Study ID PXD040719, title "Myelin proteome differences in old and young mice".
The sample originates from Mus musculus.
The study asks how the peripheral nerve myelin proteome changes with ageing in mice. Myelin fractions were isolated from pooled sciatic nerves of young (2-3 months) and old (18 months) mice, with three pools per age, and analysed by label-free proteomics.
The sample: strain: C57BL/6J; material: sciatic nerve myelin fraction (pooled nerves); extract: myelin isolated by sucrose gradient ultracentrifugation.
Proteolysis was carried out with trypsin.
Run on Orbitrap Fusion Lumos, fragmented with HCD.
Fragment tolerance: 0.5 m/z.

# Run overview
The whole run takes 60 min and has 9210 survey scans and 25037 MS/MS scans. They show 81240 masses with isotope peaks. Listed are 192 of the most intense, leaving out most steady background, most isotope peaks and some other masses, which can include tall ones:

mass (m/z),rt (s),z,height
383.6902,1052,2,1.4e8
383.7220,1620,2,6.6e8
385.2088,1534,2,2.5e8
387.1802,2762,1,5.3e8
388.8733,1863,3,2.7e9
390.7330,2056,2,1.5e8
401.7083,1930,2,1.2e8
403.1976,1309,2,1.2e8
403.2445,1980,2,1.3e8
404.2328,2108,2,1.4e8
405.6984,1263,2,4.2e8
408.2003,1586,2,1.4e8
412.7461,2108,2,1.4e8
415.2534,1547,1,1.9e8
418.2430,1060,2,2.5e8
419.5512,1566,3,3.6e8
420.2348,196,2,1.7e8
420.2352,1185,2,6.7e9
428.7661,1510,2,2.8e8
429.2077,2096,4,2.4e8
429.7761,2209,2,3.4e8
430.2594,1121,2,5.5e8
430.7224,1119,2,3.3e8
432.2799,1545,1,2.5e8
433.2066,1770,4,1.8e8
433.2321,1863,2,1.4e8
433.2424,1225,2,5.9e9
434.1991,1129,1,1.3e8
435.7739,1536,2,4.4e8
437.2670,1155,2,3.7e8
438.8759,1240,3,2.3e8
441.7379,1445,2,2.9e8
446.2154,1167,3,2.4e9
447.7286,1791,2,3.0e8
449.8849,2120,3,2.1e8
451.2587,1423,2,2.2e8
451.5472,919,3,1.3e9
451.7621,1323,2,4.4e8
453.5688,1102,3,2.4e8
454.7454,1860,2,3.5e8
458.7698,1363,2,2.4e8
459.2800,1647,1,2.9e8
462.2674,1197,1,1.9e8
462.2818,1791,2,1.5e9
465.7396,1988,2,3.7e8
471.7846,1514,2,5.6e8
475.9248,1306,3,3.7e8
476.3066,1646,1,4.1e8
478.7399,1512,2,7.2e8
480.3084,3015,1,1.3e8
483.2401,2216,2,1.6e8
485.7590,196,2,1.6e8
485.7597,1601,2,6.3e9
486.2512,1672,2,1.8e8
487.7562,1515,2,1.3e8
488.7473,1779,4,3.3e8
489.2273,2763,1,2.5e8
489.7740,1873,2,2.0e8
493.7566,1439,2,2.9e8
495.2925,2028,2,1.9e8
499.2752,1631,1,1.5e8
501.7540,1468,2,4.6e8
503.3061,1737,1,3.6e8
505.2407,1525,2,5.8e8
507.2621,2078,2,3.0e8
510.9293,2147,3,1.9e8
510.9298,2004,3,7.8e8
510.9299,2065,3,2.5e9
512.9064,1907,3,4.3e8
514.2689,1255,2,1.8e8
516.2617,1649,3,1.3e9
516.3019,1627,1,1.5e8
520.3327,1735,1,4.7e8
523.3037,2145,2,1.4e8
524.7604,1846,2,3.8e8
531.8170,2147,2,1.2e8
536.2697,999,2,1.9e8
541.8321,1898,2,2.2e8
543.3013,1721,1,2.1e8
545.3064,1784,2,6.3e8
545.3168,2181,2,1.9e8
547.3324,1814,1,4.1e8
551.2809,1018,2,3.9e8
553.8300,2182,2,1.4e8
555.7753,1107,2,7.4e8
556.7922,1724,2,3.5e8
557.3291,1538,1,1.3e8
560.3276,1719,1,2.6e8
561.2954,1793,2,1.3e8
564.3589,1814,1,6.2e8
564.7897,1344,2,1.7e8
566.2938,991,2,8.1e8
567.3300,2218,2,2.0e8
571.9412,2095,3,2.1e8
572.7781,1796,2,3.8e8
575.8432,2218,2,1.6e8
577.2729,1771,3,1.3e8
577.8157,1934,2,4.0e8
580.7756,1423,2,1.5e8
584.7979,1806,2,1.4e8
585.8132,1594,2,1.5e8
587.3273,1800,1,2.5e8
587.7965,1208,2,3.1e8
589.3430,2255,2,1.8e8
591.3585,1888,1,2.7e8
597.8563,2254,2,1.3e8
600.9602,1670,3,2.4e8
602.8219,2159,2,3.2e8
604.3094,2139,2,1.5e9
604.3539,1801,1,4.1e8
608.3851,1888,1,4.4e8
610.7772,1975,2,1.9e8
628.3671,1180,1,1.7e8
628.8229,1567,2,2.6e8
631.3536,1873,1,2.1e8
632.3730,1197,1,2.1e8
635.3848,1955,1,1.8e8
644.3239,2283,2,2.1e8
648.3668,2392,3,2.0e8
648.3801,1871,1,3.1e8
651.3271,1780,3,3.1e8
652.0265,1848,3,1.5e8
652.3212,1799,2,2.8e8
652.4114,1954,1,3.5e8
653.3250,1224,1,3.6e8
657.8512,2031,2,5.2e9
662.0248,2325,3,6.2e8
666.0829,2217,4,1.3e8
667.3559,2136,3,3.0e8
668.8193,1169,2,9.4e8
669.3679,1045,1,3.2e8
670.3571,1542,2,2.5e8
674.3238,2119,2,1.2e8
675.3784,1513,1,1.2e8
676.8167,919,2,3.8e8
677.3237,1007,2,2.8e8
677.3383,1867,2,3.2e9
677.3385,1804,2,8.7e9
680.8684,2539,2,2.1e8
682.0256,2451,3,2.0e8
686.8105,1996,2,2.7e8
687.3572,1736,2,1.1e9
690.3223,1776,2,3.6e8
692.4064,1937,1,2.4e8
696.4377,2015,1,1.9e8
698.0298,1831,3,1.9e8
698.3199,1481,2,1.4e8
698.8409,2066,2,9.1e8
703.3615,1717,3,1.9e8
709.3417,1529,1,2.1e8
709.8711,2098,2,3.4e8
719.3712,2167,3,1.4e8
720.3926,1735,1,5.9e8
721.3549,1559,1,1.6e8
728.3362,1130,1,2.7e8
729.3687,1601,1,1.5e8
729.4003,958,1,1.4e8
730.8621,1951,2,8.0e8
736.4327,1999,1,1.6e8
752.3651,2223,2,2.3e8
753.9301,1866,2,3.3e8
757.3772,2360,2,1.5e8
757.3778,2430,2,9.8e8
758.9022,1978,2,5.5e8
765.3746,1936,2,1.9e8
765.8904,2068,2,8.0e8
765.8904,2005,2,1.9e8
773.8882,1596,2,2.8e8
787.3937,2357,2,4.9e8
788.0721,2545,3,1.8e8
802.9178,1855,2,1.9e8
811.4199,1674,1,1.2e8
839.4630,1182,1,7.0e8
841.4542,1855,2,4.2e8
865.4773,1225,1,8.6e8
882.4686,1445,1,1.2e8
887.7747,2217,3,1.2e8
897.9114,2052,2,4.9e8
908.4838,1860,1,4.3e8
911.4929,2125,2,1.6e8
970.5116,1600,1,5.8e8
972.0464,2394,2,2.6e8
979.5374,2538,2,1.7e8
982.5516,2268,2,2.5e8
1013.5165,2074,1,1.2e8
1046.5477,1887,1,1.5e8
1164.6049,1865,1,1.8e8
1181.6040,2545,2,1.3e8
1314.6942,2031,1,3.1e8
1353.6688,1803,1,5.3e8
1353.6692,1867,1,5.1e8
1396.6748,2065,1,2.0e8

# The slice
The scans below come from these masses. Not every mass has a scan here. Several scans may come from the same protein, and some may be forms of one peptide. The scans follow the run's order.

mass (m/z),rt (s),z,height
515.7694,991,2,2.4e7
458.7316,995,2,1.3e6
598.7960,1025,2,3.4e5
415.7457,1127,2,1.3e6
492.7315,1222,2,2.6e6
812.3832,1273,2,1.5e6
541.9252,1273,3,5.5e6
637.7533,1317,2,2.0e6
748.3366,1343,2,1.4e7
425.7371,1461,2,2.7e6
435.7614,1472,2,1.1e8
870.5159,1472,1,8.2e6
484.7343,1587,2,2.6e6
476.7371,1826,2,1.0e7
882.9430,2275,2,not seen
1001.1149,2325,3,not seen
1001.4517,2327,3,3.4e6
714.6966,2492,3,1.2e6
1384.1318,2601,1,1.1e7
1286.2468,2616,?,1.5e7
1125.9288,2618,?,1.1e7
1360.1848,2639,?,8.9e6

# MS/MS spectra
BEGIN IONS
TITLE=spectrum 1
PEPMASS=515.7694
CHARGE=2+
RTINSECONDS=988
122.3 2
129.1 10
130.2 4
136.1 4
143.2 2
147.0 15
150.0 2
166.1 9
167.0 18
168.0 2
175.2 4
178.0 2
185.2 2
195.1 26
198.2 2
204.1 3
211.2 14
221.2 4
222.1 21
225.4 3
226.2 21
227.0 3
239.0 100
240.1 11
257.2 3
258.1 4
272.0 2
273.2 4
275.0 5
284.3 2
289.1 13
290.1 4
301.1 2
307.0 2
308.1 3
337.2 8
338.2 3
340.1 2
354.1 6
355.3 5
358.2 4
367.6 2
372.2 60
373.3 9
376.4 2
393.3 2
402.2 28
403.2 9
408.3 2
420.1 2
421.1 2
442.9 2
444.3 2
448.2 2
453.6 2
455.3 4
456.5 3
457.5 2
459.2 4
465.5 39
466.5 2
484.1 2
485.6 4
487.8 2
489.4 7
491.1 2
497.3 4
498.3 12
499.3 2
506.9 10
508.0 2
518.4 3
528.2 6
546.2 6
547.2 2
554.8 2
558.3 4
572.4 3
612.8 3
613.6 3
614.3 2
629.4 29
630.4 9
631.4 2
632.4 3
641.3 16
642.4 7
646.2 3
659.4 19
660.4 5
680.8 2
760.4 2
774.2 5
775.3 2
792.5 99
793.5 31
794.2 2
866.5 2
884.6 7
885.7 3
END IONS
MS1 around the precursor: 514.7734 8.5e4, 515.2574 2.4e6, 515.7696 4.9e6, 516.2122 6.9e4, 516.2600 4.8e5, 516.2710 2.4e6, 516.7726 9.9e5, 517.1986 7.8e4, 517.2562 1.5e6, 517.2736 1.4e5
Ions assigned: 372.2 [y3+] | 659.4 [b5+] | 641.3 [y5+ or b5-H2O+] | 147.0 [y1+] | 506.9 [precursor-H2O++] | 129.1 [y1-H2O+] | 373.3 [y3+ isotope] | 528.2 [b4-H2O+] | 354.1 [y3-H2O+] | 546.2 [b4+] | 660.4 [b5+ isotope] | 547.2 [b4+ isotope]
Proposed peptides: {"[+42.0106]-MTDRLPQK": "95%"}
Protein: Uncharacterized protein (Q3UE27)

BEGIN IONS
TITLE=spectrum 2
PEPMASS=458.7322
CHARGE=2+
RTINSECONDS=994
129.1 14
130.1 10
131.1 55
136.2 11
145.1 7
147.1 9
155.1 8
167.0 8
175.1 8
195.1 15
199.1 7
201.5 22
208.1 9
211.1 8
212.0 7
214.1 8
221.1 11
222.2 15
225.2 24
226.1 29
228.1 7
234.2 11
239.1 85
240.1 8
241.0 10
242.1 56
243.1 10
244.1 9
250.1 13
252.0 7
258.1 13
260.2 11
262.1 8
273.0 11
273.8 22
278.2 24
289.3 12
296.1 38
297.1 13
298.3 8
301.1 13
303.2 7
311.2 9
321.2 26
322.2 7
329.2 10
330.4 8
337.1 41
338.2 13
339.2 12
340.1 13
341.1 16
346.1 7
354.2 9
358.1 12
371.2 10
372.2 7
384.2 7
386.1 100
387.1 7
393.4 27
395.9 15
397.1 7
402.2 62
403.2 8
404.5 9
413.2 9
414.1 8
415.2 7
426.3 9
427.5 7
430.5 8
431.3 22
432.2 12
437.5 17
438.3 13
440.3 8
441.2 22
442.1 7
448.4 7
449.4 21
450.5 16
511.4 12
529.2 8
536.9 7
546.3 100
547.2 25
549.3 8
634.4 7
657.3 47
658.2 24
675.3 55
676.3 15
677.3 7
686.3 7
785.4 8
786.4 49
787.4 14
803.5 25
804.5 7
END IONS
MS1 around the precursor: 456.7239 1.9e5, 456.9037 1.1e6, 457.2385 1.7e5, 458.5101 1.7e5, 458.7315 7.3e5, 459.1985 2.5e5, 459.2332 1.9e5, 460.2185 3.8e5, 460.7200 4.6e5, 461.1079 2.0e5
Ions assigned: 546.3 [y5+] | 402.2 [y7++] | 242.1 [b2+] | 675.3 [y6+] | 321.2 [y3+] | 547.2 [y5+ isotope] | 803.5 [y7+] | 225.2 [b2-NH3+ or y4++] | 449.4 [y4+] | 676.3 [y6+ isotope] | 129.1 [y1-H2O+] | 250.1 [y2+] | 371.2 [b3+] | 354.2 [b3-NH3+] | 147.1 [y1+] | 214.1 [a2+] | 785.4 [y7-H2O+] | 303.2 [y3-H2O+] | 804.5 [y7+ isotope]
Proposed peptides: {"LQEPQACK": "99%"}
Protein: Chymase (Cma1, P21844)

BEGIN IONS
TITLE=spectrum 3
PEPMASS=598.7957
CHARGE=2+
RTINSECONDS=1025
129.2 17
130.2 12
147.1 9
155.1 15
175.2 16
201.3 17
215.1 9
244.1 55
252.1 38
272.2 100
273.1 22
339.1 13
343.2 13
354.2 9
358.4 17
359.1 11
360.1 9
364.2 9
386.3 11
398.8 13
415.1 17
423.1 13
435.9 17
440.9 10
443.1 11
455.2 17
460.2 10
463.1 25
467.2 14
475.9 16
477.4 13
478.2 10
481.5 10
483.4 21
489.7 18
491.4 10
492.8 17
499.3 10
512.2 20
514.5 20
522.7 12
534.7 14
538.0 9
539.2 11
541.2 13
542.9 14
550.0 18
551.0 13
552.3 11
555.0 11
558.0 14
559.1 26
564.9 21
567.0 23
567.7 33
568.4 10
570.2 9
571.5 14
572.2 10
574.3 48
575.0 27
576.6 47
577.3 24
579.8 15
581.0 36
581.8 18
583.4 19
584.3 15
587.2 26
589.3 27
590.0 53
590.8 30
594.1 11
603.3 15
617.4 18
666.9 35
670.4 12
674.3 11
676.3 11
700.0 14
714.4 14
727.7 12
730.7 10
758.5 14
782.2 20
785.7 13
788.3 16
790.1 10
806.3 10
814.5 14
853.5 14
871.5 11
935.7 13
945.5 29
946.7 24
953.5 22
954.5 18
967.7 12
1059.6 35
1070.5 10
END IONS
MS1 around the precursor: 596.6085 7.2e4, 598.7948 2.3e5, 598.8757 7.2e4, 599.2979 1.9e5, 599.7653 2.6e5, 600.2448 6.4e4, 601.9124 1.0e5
Ions assigned: 244.1 [y2+] | 590.0 [precursor-H2O++] | 252.1 [b2+] | 1059.6 [y10+] | 945.5 [y9+] | 953.5 [b9+] | 617.4 [y6+] | 129.2 [y1-H2O+] | 358.4 [y3+] | 467.2 [b4+] | 147.1 [y1+]
Proposed peptides: {"HNSQLCVGNPK": "99%"}
Protein: Chymase (Cma1, P21844)

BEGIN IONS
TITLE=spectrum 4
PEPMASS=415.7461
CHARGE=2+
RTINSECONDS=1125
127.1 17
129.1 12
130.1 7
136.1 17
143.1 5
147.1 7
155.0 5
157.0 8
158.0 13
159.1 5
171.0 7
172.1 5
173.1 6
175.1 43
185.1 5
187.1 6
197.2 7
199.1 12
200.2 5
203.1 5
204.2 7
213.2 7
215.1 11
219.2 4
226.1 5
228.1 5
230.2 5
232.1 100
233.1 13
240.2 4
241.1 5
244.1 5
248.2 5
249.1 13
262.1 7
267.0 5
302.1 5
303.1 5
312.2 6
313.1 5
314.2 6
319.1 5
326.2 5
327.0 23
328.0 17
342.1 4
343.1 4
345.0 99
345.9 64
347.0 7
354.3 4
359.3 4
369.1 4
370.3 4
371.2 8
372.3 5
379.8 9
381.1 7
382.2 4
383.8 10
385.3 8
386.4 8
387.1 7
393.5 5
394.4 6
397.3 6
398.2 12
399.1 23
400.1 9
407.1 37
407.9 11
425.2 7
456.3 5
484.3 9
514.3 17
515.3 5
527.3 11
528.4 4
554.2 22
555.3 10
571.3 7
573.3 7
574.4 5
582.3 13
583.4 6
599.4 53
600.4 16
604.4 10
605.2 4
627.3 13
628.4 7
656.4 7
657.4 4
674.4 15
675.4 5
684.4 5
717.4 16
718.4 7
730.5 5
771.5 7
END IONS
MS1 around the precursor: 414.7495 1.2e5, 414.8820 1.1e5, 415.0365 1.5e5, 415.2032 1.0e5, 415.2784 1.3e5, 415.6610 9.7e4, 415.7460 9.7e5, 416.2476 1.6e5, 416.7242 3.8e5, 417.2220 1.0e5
Ions assigned: 232.1 [y2+] | 599.4 [b5+] | 175.1 [y1+] | 407.1 [precursor-H2O++] | 600.4 [b5+ isotope] | 674.4 [y6+] | 158.0 [y1-NH3+] | 582.3 [b5-NH3+] | 129.1 [a1+] | 215.1 [y2-NH3+] | 484.3 [b4+] | 157.0 [y1-H2O+] | 371.2 [b3+] | 573.3 [y5+] | 583.4 [b5-NH3+ isotope] | 675.4 [y6+ isotope] | 241.1 [b2-NH3+] | 230.2 [a2+] | 240.2 [b2-H2O+] | 354.3 [b3-NH3+] | 343.1 [a3+]
Proposed peptides: {"RTLLDGR": "99%"}
Protein: Myelin P2 protein (Pmp2, P24526)

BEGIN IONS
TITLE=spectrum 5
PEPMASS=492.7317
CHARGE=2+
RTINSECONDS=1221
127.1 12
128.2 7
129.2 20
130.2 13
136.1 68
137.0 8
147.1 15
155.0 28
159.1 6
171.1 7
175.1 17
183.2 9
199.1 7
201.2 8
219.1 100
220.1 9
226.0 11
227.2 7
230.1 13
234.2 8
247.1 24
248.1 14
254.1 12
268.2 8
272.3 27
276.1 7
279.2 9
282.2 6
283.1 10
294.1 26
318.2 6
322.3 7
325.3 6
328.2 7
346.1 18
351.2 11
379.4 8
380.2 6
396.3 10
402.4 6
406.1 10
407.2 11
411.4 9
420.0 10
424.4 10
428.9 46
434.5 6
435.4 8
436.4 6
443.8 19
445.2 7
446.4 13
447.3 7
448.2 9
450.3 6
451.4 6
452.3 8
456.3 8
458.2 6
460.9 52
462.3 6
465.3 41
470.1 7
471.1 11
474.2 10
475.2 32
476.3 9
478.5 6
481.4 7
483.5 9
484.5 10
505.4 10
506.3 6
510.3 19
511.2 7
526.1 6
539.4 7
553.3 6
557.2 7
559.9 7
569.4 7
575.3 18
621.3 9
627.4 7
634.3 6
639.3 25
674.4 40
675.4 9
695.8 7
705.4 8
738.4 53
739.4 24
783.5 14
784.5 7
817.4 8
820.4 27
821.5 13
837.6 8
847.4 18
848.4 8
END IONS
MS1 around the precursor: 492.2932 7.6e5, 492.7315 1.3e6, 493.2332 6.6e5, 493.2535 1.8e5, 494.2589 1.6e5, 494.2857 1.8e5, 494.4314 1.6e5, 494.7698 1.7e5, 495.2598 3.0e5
Ions assigned: 219.1 [a2+] | 738.4 [y6+] | 475.2 [b4+] | 820.4 [y7-NH3+ or b7-H2O+] | 294.1 [y2+] | 639.3 [y5+] | 247.1 [b2+] | 739.4 [y6+ isotope] | 510.3 [y4+] | 346.1 [b3+] | 147.1 [y1+] | 407.2 [y3+] | 476.3 [b4+ isotope] | 621.3 [y5-H2O+] | 276.1 [y2-H2O+] | 328.2 [b3-H2O+] | 511.2 [y4+ isotope] | 318.2 [a3+]
Proposed peptides: {"M[+15.9949]VVECIM[+15.9949]K": "99%"}
Protein: Myelin P2 protein (Pmp2, P24526)

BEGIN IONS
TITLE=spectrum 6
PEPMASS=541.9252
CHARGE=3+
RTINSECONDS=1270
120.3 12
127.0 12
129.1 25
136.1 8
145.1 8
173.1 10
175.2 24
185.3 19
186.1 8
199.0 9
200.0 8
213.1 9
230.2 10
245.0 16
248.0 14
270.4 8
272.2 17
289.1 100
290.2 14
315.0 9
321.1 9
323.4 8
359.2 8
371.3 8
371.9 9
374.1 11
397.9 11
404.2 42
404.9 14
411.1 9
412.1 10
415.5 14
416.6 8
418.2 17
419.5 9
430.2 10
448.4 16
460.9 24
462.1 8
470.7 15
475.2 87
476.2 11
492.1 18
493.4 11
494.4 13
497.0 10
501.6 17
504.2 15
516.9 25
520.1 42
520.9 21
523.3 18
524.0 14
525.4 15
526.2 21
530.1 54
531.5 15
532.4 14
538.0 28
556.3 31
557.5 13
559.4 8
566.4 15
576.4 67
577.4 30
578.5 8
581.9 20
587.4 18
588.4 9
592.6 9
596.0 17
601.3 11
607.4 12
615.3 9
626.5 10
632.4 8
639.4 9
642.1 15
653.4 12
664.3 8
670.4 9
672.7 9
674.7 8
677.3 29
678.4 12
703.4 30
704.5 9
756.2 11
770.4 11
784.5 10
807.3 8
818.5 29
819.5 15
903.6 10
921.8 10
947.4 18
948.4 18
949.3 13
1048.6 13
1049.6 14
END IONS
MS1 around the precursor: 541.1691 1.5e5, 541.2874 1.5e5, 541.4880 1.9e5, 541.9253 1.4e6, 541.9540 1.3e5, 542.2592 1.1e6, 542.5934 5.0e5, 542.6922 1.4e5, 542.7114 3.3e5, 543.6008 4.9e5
Ions assigned: 289.1 [y2+] | 475.2 [y4+] | 576.4 [y5+] | 404.2 [y3+] | 556.3 [b5+] | 703.4 [b6+] | 577.4 [y5+ isotope] | 677.3 [y6+] | 818.5 [b7+] | 175.2 [y1+] | 947.4 [b8+] | 819.5 [b7+ isotope] | 1048.6 [b9+] | 557.5 [b5+ isotope] | 678.4 [y6+ isotope] | 476.2 [y4+ isotope] | 704.5 [b6+ isotope] | 559.4 [y5-NH3+] | 145.1 [y2++]
Proposed peptides: {"KLGQEFDETTADNR": "99%"}
Protein: Myelin P2 protein (Pmp2, P24526)

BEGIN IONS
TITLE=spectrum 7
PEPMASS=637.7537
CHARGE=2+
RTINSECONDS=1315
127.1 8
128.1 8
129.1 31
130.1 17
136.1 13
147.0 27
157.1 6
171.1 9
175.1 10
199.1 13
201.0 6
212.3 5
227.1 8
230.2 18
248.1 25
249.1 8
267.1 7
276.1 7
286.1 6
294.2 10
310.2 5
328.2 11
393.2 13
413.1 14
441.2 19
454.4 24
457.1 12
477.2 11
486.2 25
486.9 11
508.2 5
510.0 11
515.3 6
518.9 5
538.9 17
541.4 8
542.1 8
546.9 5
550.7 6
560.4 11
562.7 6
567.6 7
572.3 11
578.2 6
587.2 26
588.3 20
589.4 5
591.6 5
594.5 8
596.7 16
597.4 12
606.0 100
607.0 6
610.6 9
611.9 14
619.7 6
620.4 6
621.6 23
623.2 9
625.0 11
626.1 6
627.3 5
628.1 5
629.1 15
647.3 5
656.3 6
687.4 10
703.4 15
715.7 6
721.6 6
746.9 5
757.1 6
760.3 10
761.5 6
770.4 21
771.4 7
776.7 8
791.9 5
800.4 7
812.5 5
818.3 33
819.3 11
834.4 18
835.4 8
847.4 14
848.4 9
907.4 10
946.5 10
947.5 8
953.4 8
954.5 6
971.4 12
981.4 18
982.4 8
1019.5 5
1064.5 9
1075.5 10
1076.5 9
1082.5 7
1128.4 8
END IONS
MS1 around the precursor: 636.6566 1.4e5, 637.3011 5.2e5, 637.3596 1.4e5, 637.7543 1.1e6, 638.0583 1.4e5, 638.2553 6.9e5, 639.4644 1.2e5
Ions assigned: 818.3 [b7+] | 129.1 [y1-H2O+] | 147.0 [y1+ or a2+] | 486.2 [y7++] | 441.2 [b4+] | 834.4 [y6+] | 981.4 [b8+] | 703.4 [b6+] | 413.1 [a4+] | 136.1 [Imm-Y] | 457.1 [y3+] | 971.4 [y7+] | 572.3 [y4+] | 819.3 [b7+ isotope] | 687.4 [y5+] | 175.1 [b2+] | 294.2 [y2+] | 953.4 [y7-H2O+ or a8+] | 835.4 [y6+ isotope] | 1128.4 [b9+] | 982.4 [b8+ isotope] | 800.4 [b7-H2O+] | 1082.5 [y8-H2O+] | 286.1 [b3-H2O+] | 550.7 [y8++] | 157.1 [b2-H2O+]
Proposed peptides: {"SSEHFDDYM[+15.9949]K": "99%"}
Protein: Myelin P2 protein (Pmp2, P24526)

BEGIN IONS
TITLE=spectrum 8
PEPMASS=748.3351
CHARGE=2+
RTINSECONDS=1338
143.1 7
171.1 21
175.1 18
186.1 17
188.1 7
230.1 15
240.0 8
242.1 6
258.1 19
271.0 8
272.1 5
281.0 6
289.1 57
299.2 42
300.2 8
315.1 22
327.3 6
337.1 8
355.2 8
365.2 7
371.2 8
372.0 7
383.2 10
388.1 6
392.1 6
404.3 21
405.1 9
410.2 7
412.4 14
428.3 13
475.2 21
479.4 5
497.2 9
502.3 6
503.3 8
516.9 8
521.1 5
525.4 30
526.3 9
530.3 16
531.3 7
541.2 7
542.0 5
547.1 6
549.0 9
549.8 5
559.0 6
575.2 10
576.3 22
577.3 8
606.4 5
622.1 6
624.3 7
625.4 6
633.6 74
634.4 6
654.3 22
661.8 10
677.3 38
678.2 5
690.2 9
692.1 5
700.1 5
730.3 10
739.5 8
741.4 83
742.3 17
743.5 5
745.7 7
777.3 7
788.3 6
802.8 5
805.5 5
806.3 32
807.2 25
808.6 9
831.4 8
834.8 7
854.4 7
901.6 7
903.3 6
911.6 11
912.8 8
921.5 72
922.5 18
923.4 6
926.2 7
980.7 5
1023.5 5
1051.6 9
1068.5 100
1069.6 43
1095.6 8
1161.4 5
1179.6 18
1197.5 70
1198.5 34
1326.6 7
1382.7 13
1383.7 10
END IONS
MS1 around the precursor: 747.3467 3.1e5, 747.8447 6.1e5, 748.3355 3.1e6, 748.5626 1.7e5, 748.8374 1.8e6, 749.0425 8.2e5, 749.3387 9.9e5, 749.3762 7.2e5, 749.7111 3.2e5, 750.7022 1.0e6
Compared with scan 6, this peptide measures about 128.10 Da lighter. Shared peaks include scan 6's y1+, y2+, y3+, y4+, y5+ and y6+. Moved by the same mass: that scan's b5+ to 428.3 (b4+ here), b6+ to 575.2 (b5+ here), b7+ to 690.2 (b6+ here).
Ions assigned: 1068.5 [y9+] | 921.5 [y8+] | 1197.5 [y10+] | 289.1 [y2+] | 1069.6 [y9+ isotope] | 299.2 [b3+] | 677.3 [y6+] | 1198.5 [y10+ isotope] | 806.3 [y7+] | 654.3 [y11-H2O++] | 576.3 [y5+] | 171.1 [b2+] | 475.2 [y4+] | 404.3 [y3+] | 175.1 [y1+] | 922.5 [y8+ isotope] | 428.3 [b4+] | 1382.7 [y12+] | 575.2 [b5+] | 1383.7 [y12+ isotope] | 690.2 [b6+] | 577.3 [y5+ isotope] | 739.5 [precursor-H2O++] | 410.2 [b4-H2O+] | 143.1 [a2+] | 788.3 [y7-H2O+] | 678.2 [y6+ isotope]
Proposed peptides: {"LGQEFDETTADNR": "99%"}
Protein: Myelin P2 protein (Pmp2, P24526)

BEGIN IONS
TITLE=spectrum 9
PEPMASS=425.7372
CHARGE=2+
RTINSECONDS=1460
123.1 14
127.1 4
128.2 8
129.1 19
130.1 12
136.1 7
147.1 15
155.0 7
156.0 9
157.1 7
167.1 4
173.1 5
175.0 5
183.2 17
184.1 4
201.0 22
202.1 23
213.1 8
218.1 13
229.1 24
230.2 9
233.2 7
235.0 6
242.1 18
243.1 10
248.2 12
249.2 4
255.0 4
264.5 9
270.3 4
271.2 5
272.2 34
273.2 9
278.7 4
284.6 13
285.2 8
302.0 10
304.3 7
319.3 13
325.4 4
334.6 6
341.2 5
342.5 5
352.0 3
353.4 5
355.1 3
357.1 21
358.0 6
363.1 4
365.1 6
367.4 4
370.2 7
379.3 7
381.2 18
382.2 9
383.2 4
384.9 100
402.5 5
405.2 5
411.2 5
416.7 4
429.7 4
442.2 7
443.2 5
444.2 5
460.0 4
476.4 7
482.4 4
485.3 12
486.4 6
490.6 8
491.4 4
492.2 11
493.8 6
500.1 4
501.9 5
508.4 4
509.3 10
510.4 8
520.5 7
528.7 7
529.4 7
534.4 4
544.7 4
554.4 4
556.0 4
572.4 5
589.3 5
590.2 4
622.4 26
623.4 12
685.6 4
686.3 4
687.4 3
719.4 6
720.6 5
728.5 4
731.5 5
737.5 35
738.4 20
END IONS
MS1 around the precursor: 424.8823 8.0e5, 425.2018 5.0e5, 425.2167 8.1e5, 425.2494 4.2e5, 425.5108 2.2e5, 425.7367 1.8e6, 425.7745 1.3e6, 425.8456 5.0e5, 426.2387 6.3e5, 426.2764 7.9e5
Ions assigned: 737.5 [y6+] | 622.4 [y5+] | 229.1 [b2+] | 201.0 [a2+ or y2-NH3+] | 738.4 [y6+ isotope] | 129.1 [y1-H2O+] | 381.2 [y3+] | 147.1 [y1+] | 218.1 [y2+] | 623.4 [y5+ isotope] | 509.3 [y4+] | 136.1 [Imm-Y] | 719.4 [y6-H2O+]
Proposed peptides: {"LDLQYAK": "90%"}

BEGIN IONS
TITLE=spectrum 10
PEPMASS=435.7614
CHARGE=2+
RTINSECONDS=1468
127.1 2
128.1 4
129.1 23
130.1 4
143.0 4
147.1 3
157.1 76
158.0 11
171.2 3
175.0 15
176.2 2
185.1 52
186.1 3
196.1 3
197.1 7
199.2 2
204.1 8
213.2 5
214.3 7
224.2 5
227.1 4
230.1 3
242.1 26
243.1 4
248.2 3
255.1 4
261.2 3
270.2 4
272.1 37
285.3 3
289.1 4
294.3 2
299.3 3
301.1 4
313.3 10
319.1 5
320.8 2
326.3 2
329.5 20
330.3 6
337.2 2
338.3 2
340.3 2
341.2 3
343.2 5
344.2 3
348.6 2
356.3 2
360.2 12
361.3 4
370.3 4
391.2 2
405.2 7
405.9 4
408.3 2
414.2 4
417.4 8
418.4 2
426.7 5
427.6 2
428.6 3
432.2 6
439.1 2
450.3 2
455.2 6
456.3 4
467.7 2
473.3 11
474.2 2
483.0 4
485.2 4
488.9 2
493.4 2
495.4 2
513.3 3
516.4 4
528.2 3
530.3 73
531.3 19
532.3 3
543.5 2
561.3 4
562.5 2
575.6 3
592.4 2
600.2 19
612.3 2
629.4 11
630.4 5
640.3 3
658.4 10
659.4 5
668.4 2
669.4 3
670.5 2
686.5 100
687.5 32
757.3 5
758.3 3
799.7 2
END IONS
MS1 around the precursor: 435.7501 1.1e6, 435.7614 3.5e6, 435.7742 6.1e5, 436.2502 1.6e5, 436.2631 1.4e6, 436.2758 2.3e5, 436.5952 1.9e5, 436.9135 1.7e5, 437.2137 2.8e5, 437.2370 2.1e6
Ions assigned: 686.5 [y7+] | 157.1 [a2+] | 530.3 [y5+] | 185.1 [b2+] | 272.1 [y2-NH3+] | 687.5 [y7+ isotope] | 242.1 [b3+] | 531.3 [y5+ isotope] | 175.0 [y1+] | 360.2 [y3+] | 473.3 [y4+] | 629.4 [y6+] | 313.3 [a4+] | 343.2 [y3-NH3+] | 630.4 [y6+ isotope] | 224.2 [b3-H2O+] | 289.1 [y2+] | 361.3 [y3+ isotope] | 341.2 [b4+] | 513.3 [y5-NH3+] | 669.4 [y7-NH3+] | 474.2 [y4+ isotope]
Proposed peptides: {"ALGVGLANR": "99%"}
Protein: Myelin P2 protein (Pmp2, P24526)

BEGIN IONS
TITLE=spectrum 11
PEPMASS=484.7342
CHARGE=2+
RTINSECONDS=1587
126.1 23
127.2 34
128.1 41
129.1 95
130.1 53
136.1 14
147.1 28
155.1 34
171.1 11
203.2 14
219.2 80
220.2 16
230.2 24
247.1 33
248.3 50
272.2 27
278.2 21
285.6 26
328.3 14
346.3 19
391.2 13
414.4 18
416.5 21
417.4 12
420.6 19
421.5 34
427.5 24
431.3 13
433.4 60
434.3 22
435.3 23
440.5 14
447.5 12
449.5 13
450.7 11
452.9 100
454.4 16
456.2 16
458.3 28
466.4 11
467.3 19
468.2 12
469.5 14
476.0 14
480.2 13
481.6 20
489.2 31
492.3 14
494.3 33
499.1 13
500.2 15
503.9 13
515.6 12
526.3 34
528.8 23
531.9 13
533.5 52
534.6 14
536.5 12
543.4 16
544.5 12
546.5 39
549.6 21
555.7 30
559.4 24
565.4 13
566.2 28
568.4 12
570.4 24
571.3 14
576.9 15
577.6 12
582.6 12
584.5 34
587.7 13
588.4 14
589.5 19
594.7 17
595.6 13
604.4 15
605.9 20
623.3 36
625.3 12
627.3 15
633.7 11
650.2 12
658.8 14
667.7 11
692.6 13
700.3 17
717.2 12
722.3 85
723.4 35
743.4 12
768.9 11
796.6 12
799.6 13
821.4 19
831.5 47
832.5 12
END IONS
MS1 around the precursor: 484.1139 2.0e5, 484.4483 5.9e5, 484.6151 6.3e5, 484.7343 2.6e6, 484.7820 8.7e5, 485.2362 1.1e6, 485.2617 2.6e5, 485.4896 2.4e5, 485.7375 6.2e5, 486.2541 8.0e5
Relative to scan 5, the neutral mass is about 16.00 Da lighter. Shared peaks include that scan's b2+ and y1+. Moved by the same mass: that scan's y2+ to 278.2, y3+ to 391.2, y4+ to 494.3, y5+ to 623.3, y6+ to 722.3.
Ions assigned: 129.1 [y1-H2O+] | 722.3 [y6+] | 219.2 [a2+] | 623.3 [y5+] | 723.4 [y6+ isotope] | 494.3 [y4+] | 247.1 [b2+] | 147.1 [y1+] | 278.2 [y2+] | 821.4 [y7+] | 391.2 [y3+]
Proposed peptides: {"M[+15.9949]VVECIMK": "99%"}
Protein: Myelin P2 protein (Pmp2, P24526)

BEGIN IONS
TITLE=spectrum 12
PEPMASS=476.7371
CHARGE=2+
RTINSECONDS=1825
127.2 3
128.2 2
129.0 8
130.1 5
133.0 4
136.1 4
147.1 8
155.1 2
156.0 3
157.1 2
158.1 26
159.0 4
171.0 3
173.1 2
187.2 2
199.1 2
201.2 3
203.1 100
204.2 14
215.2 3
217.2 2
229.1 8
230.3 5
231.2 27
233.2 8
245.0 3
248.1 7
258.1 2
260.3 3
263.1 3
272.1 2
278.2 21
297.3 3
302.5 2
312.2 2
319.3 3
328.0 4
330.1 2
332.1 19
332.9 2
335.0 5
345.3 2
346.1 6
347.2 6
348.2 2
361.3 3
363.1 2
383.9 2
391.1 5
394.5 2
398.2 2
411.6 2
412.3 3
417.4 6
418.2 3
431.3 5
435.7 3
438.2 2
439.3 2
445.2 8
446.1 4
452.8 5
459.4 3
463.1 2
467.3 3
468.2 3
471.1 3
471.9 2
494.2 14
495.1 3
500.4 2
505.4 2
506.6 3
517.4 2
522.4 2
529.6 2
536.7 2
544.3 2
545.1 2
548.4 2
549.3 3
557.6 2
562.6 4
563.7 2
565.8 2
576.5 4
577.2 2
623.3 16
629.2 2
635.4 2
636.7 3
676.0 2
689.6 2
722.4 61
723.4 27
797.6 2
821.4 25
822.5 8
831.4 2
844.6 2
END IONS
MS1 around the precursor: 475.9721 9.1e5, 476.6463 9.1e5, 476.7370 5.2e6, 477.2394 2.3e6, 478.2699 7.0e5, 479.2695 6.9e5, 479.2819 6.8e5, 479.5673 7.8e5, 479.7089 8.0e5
Relative to scan 11, this peptide measures about 15.99 Da lighter. Recurring here: scan 11's y1+, y2+, y4+, y5+, y6+ and y7+. Shifted by that mass: scan 11's b2+ to 231.2.
Ions assigned: 203.1 [a2+] | 722.4 [y6+] | 231.2 [b2+] | 723.4 [y6+ isotope] | 821.4 [y7+] | 278.2 [y2+] | 623.3 [y5+] | 494.2 [y4+] | 129.0 [y1-H2O+] | 147.1 [y1+] | 822.5 [y7+ isotope] | 495.1 [y4+ isotope]
Proposed peptides: {"MVVECIMK": "99%"}
Protein: Myelin P2 protein (Pmp2, P24526)

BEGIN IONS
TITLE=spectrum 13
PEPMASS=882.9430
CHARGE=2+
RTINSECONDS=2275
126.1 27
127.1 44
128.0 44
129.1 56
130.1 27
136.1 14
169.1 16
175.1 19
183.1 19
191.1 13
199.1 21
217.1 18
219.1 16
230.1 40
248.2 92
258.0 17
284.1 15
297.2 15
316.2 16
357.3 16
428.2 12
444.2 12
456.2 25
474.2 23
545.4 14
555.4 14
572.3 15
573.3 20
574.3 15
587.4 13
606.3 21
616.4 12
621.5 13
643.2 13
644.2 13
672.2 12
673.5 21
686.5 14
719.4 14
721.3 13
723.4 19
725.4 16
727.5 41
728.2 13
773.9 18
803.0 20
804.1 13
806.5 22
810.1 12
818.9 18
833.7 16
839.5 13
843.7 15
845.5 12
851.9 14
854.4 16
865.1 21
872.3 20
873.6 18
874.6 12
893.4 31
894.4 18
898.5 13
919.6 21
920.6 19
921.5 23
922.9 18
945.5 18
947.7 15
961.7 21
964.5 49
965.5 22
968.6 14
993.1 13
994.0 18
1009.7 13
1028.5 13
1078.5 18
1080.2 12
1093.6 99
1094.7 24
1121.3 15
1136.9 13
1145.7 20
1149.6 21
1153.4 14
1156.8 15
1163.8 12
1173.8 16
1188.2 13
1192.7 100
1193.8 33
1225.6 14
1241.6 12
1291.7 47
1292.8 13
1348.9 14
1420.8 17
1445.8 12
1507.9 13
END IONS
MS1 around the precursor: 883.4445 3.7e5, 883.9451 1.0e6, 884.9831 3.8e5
Ions assigned: 1192.7 [y11+] | 1093.6 [y10+] | 964.5 [y9+] | 1291.7 [y12+] | 127.1 [b2-H2O+] | 230.1 [a3+] | 1193.8 [y11+ isotope] | 893.4 [y8+] | 456.2 [b5-H2O+] | 1094.7 [y10+ isotope] | 474.2 [b5+] | 806.5 [y7+] | 965.5 [y9+ isotope] | 606.3 [y5+] | 573.3 [b6+] | 872.3 [b9+] | 175.1 [y1+] | 894.4 [y8+ isotope] | 1420.8 [y13+] | 316.2 [y3-NH3+] | 545.4 [a6+] | 719.4 [y6+] | 555.4 [b6-H2O+] | 1507.9 [y14+] | 1028.5 [b11-H2O+] | 1292.8 [y12+ isotope] | 839.5 [y16++]
Proposed peptides: {"SGLSEVVEASSLSWGTR": "99%"}
Protein: Vesicle transport protein SFT2B (Sft2d2, Q8VD57)

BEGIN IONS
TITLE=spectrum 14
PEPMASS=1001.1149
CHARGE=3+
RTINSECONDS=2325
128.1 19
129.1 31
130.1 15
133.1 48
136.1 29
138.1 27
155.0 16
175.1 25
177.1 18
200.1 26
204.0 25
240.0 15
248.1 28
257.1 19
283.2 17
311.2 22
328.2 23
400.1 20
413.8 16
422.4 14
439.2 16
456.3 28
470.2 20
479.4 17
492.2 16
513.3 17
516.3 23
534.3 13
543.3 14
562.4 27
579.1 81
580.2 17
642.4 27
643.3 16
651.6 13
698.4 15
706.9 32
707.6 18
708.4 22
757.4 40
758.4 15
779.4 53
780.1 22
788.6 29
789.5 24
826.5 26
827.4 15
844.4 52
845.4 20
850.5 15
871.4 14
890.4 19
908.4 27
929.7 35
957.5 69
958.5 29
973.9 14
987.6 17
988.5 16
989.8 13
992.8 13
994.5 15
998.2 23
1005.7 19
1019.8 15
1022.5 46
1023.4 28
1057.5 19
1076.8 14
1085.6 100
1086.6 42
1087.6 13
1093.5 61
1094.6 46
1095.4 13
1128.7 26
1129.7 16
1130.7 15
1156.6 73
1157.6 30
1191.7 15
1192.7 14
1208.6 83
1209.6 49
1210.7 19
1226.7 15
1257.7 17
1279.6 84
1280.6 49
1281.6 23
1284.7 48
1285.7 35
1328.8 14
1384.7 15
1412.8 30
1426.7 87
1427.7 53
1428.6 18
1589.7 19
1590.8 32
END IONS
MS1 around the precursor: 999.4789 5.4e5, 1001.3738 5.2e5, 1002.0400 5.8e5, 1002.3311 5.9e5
Ions assigned: 1085.6 [b9+] | 1426.7 [y12+] | 1279.6 [y11+] | 1208.6 [y10+] | 579.1 [b10++ or y4+] | 1156.6 [b10+] | 957.5 [b8+] | 1093.5 [y9+] | 779.4 [y6+] | 1427.7 [y12+ isotope] | 844.4 [b7+] | 1209.6 [y10+ isotope] | 1280.6 [y11+ isotope] | 1284.7 [b11+] | 1022.5 [y8+] | 1094.6 [y9+ isotope] | 1086.6 [b9+ isotope] | 757.4 [b6+] | 1285.7 [b11+ isotope] | 706.9 [b12++] | 129.1 [a1+] | 1412.8 [b12+] | 1157.6 [b10+ isotope] | 136.1 [Imm-Y] | 958.5 [b8+ isotope] | 788.6 [b13++] | 1023.4 [y8+ isotope] | 908.4 [y7+] | 642.4 [b5+] | 826.5 [b7-H2O+] | 175.1 [y1+] | 708.4 [y5+] | 400.1 [b3+] | 845.4 [b7+ isotope] | 257.1 [b4++ or a2+] | 890.4 [y7-H2O+] | 1589.7 [y13+] | 479.4 [b8++] | 513.3 [b4+] | 492.2 [y3+] | 758.4 [b6+ isotope] | 850.5 [y14-H2O++] | 543.3 [b9++]
Proposed peptides: {"RQDLEDSLQAQQYFADANEAESWMR": "99%"}
Protein: Spectrin alpha chain, non-erythrocytic 1 (Sptan1, P16546)

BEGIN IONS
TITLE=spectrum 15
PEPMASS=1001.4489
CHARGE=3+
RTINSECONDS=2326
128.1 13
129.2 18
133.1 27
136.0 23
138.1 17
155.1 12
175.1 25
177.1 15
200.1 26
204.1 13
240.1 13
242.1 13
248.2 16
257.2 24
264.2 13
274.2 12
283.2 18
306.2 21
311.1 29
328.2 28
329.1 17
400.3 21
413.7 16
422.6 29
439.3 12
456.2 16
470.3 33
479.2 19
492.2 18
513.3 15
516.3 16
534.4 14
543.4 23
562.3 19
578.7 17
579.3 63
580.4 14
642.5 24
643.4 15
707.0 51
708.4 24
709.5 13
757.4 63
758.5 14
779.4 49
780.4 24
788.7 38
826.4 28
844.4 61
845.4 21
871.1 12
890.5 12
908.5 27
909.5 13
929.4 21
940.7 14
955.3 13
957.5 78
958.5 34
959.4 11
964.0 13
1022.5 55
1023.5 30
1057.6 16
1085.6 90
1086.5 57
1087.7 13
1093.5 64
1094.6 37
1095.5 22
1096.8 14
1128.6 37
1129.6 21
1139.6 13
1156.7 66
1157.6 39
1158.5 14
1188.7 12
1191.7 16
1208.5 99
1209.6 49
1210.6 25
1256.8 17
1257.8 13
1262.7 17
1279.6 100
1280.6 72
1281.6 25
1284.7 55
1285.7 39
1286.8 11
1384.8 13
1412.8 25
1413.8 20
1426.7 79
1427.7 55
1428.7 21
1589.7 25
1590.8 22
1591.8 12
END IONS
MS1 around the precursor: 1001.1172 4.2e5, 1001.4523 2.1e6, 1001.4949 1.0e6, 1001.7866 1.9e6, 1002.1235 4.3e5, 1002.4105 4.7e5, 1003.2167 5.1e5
Compared with scan 14, the neutral mass is about 1.00 Da heavier. Shared peaks include scan 14's y6+, y7+, y8+, y9+, y10+, y11+, y12+ and y13+.
Ions assigned: 1279.6 [y11+] | 1208.5 [y10+] | 1085.6 [b9+] | 1426.7 [y12+] | 957.5 [b8+] | 1280.6 [y11+ isotope] | 1156.7 [b10+] | 1093.5 [y9+] | 757.4 [b6+] | 579.3 [y4+] | 844.4 [b7+] | 1086.5 [b9+ isotope] | 1022.5 [y8+] | 1427.7 [y12+ isotope] | 1209.6 [y10+ isotope] | 779.4 [y6+] | 1157.6 [b10+ isotope] | 788.7 [b13++] | 1128.6 [a10+] | 1094.6 [y9+ isotope] | 958.5 [b8+ isotope] | 826.4 [b7-H2O+] | 908.5 [y7+] | 1589.7 [y13+] | 175.1 [y1+] | 257.2 [b4++ or a2+] | 642.5 [b5+] | 708.4 [y5+] | 780.4 [y6+ isotope] | 543.4 [b9++] | 136.0 [Imm-Y] | 1590.8 [y13+ isotope] | 400.3 [b3+] | 845.4 [b7+ isotope] | 306.2 [y2+] | 479.2 [b8++] | 492.2 [y3+] | 129.2 [a1+] | 1057.6 [a9+] | 513.3 [b4+] | 758.5 [b6+ isotope] | 580.4 [y4+ isotope] | 709.5 [y5+ isotope] | 909.5 [y7+ isotope]
Proposed peptides: {"RQDLEDSLQAQ[+0.9840]QYFADANEAESWMR": "55%", "RQDLEDSLQAQQ[+0.9840]YFADANEAESWMR": "15%", "RQDLEDSLQAQQYFADANEAESWMR as its M+1 isotope": "15%"}
Protein: Spectrin alpha chain, non-erythrocytic 1 (Sptan1, P16546)

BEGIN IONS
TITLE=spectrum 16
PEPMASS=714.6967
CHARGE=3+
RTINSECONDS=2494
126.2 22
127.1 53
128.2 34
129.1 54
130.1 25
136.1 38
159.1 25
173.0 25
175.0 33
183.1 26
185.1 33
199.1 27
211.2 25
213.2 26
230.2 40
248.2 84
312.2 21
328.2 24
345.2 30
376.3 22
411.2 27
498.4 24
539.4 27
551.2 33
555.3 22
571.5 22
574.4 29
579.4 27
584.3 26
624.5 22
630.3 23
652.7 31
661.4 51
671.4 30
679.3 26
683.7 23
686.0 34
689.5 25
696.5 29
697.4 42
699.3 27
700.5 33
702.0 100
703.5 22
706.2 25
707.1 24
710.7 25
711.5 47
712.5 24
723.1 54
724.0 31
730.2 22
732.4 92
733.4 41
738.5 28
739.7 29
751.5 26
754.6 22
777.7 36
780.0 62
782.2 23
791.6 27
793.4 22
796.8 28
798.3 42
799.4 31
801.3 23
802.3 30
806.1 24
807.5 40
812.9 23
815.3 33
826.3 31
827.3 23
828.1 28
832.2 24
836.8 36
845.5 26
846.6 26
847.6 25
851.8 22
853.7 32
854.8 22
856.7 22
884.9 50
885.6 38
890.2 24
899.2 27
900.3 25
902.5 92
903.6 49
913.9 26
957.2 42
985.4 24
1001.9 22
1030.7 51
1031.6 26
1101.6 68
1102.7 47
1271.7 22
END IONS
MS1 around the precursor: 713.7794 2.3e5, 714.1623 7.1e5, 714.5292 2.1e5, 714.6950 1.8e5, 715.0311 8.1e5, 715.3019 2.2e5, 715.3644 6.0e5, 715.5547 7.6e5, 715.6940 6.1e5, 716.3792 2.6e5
Ions assigned: 732.4 [y6+] | 902.5 [y8+] | 1101.6 [y10+] | 780.0 [y15++] | 1030.7 [y9+] | 661.4 [y5+] | 884.9 [y17++] | 903.6 [y8+ isotope] | 1102.7 [y10+ isotope] | 697.4 [b8+] | 733.4 [y6+ isotope] | 136.1 [Imm-Y] | 836.8 [y16++] | 175.0 [y1+] | 574.4 [y4+] | 411.2 [y3+] | 1031.6 [y9+ isotope] | 913.9 [y18++] | 584.3 [b7+] | 845.5 [y7+] | 706.2 [b16++] | 173.0 [b2+] | 1271.7 [y12+] | 312.2 [y2+]
Proposed peptides: {"GDSGGPLLCAGIAQGIASYVHR": "99%"}
Protein: Chymase (Cma1, P21844)

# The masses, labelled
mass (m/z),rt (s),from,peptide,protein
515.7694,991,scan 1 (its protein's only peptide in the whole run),[+42.0106]-MTDRLPQK,Uncharacterized protein (Q3UE27) (rests on one peptide)
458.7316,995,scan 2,LQEPQACK,Cma1
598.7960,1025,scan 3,HNSQLCVGNPK,Cma1
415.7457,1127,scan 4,RTLLDGR,Pmp2
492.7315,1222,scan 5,M[+15.9949]VVECIM[+15.9949]K,Pmp2
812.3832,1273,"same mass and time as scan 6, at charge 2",KLGQEFDETTADNR,Pmp2
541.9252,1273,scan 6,KLGQEFDETTADNR,Pmp2
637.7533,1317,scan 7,SSEHFDDYM[+15.9949]K,Pmp2
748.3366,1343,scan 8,LGQEFDETTADNR,Pmp2
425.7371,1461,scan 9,LDLQYAK,-
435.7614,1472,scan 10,ALGVGLANR,Pmp2
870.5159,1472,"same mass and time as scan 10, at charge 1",ALGVGLANR,Pmp2
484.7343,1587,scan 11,M[+15.9949]VVECIMK,Pmp2
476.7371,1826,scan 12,MVVECIMK,Pmp2
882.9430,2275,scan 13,SGLSEVVEASSLSWGTR,Sft2d2
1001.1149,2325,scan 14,RQDLEDSLQAQQYFADANEAESWMR,Sptan1
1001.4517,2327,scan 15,RQDLEDSLQAQ[+0.9840]QYFADANEAESWMR (modification uncertain),Sptan1
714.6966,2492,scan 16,GDSGGPLLCAGIAQGIASYVHR,Cma1
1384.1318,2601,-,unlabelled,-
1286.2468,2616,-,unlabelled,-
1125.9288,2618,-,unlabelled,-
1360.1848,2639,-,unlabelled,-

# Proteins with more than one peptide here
- Scans 2, 3 and 16: 3 peptides of Chymase (Cma1, P21844). These scans cover residues 169-176, 183-193 and 201-222 of its 247 residues.
- Scans 4, 5, 6, 7, 8, 10, 11 and 12: 6 peptides of Myelin P2 protein (Pmp2, P24526). These scans cover residues 13-31, 66-79 and 107-121 of its 132 residues.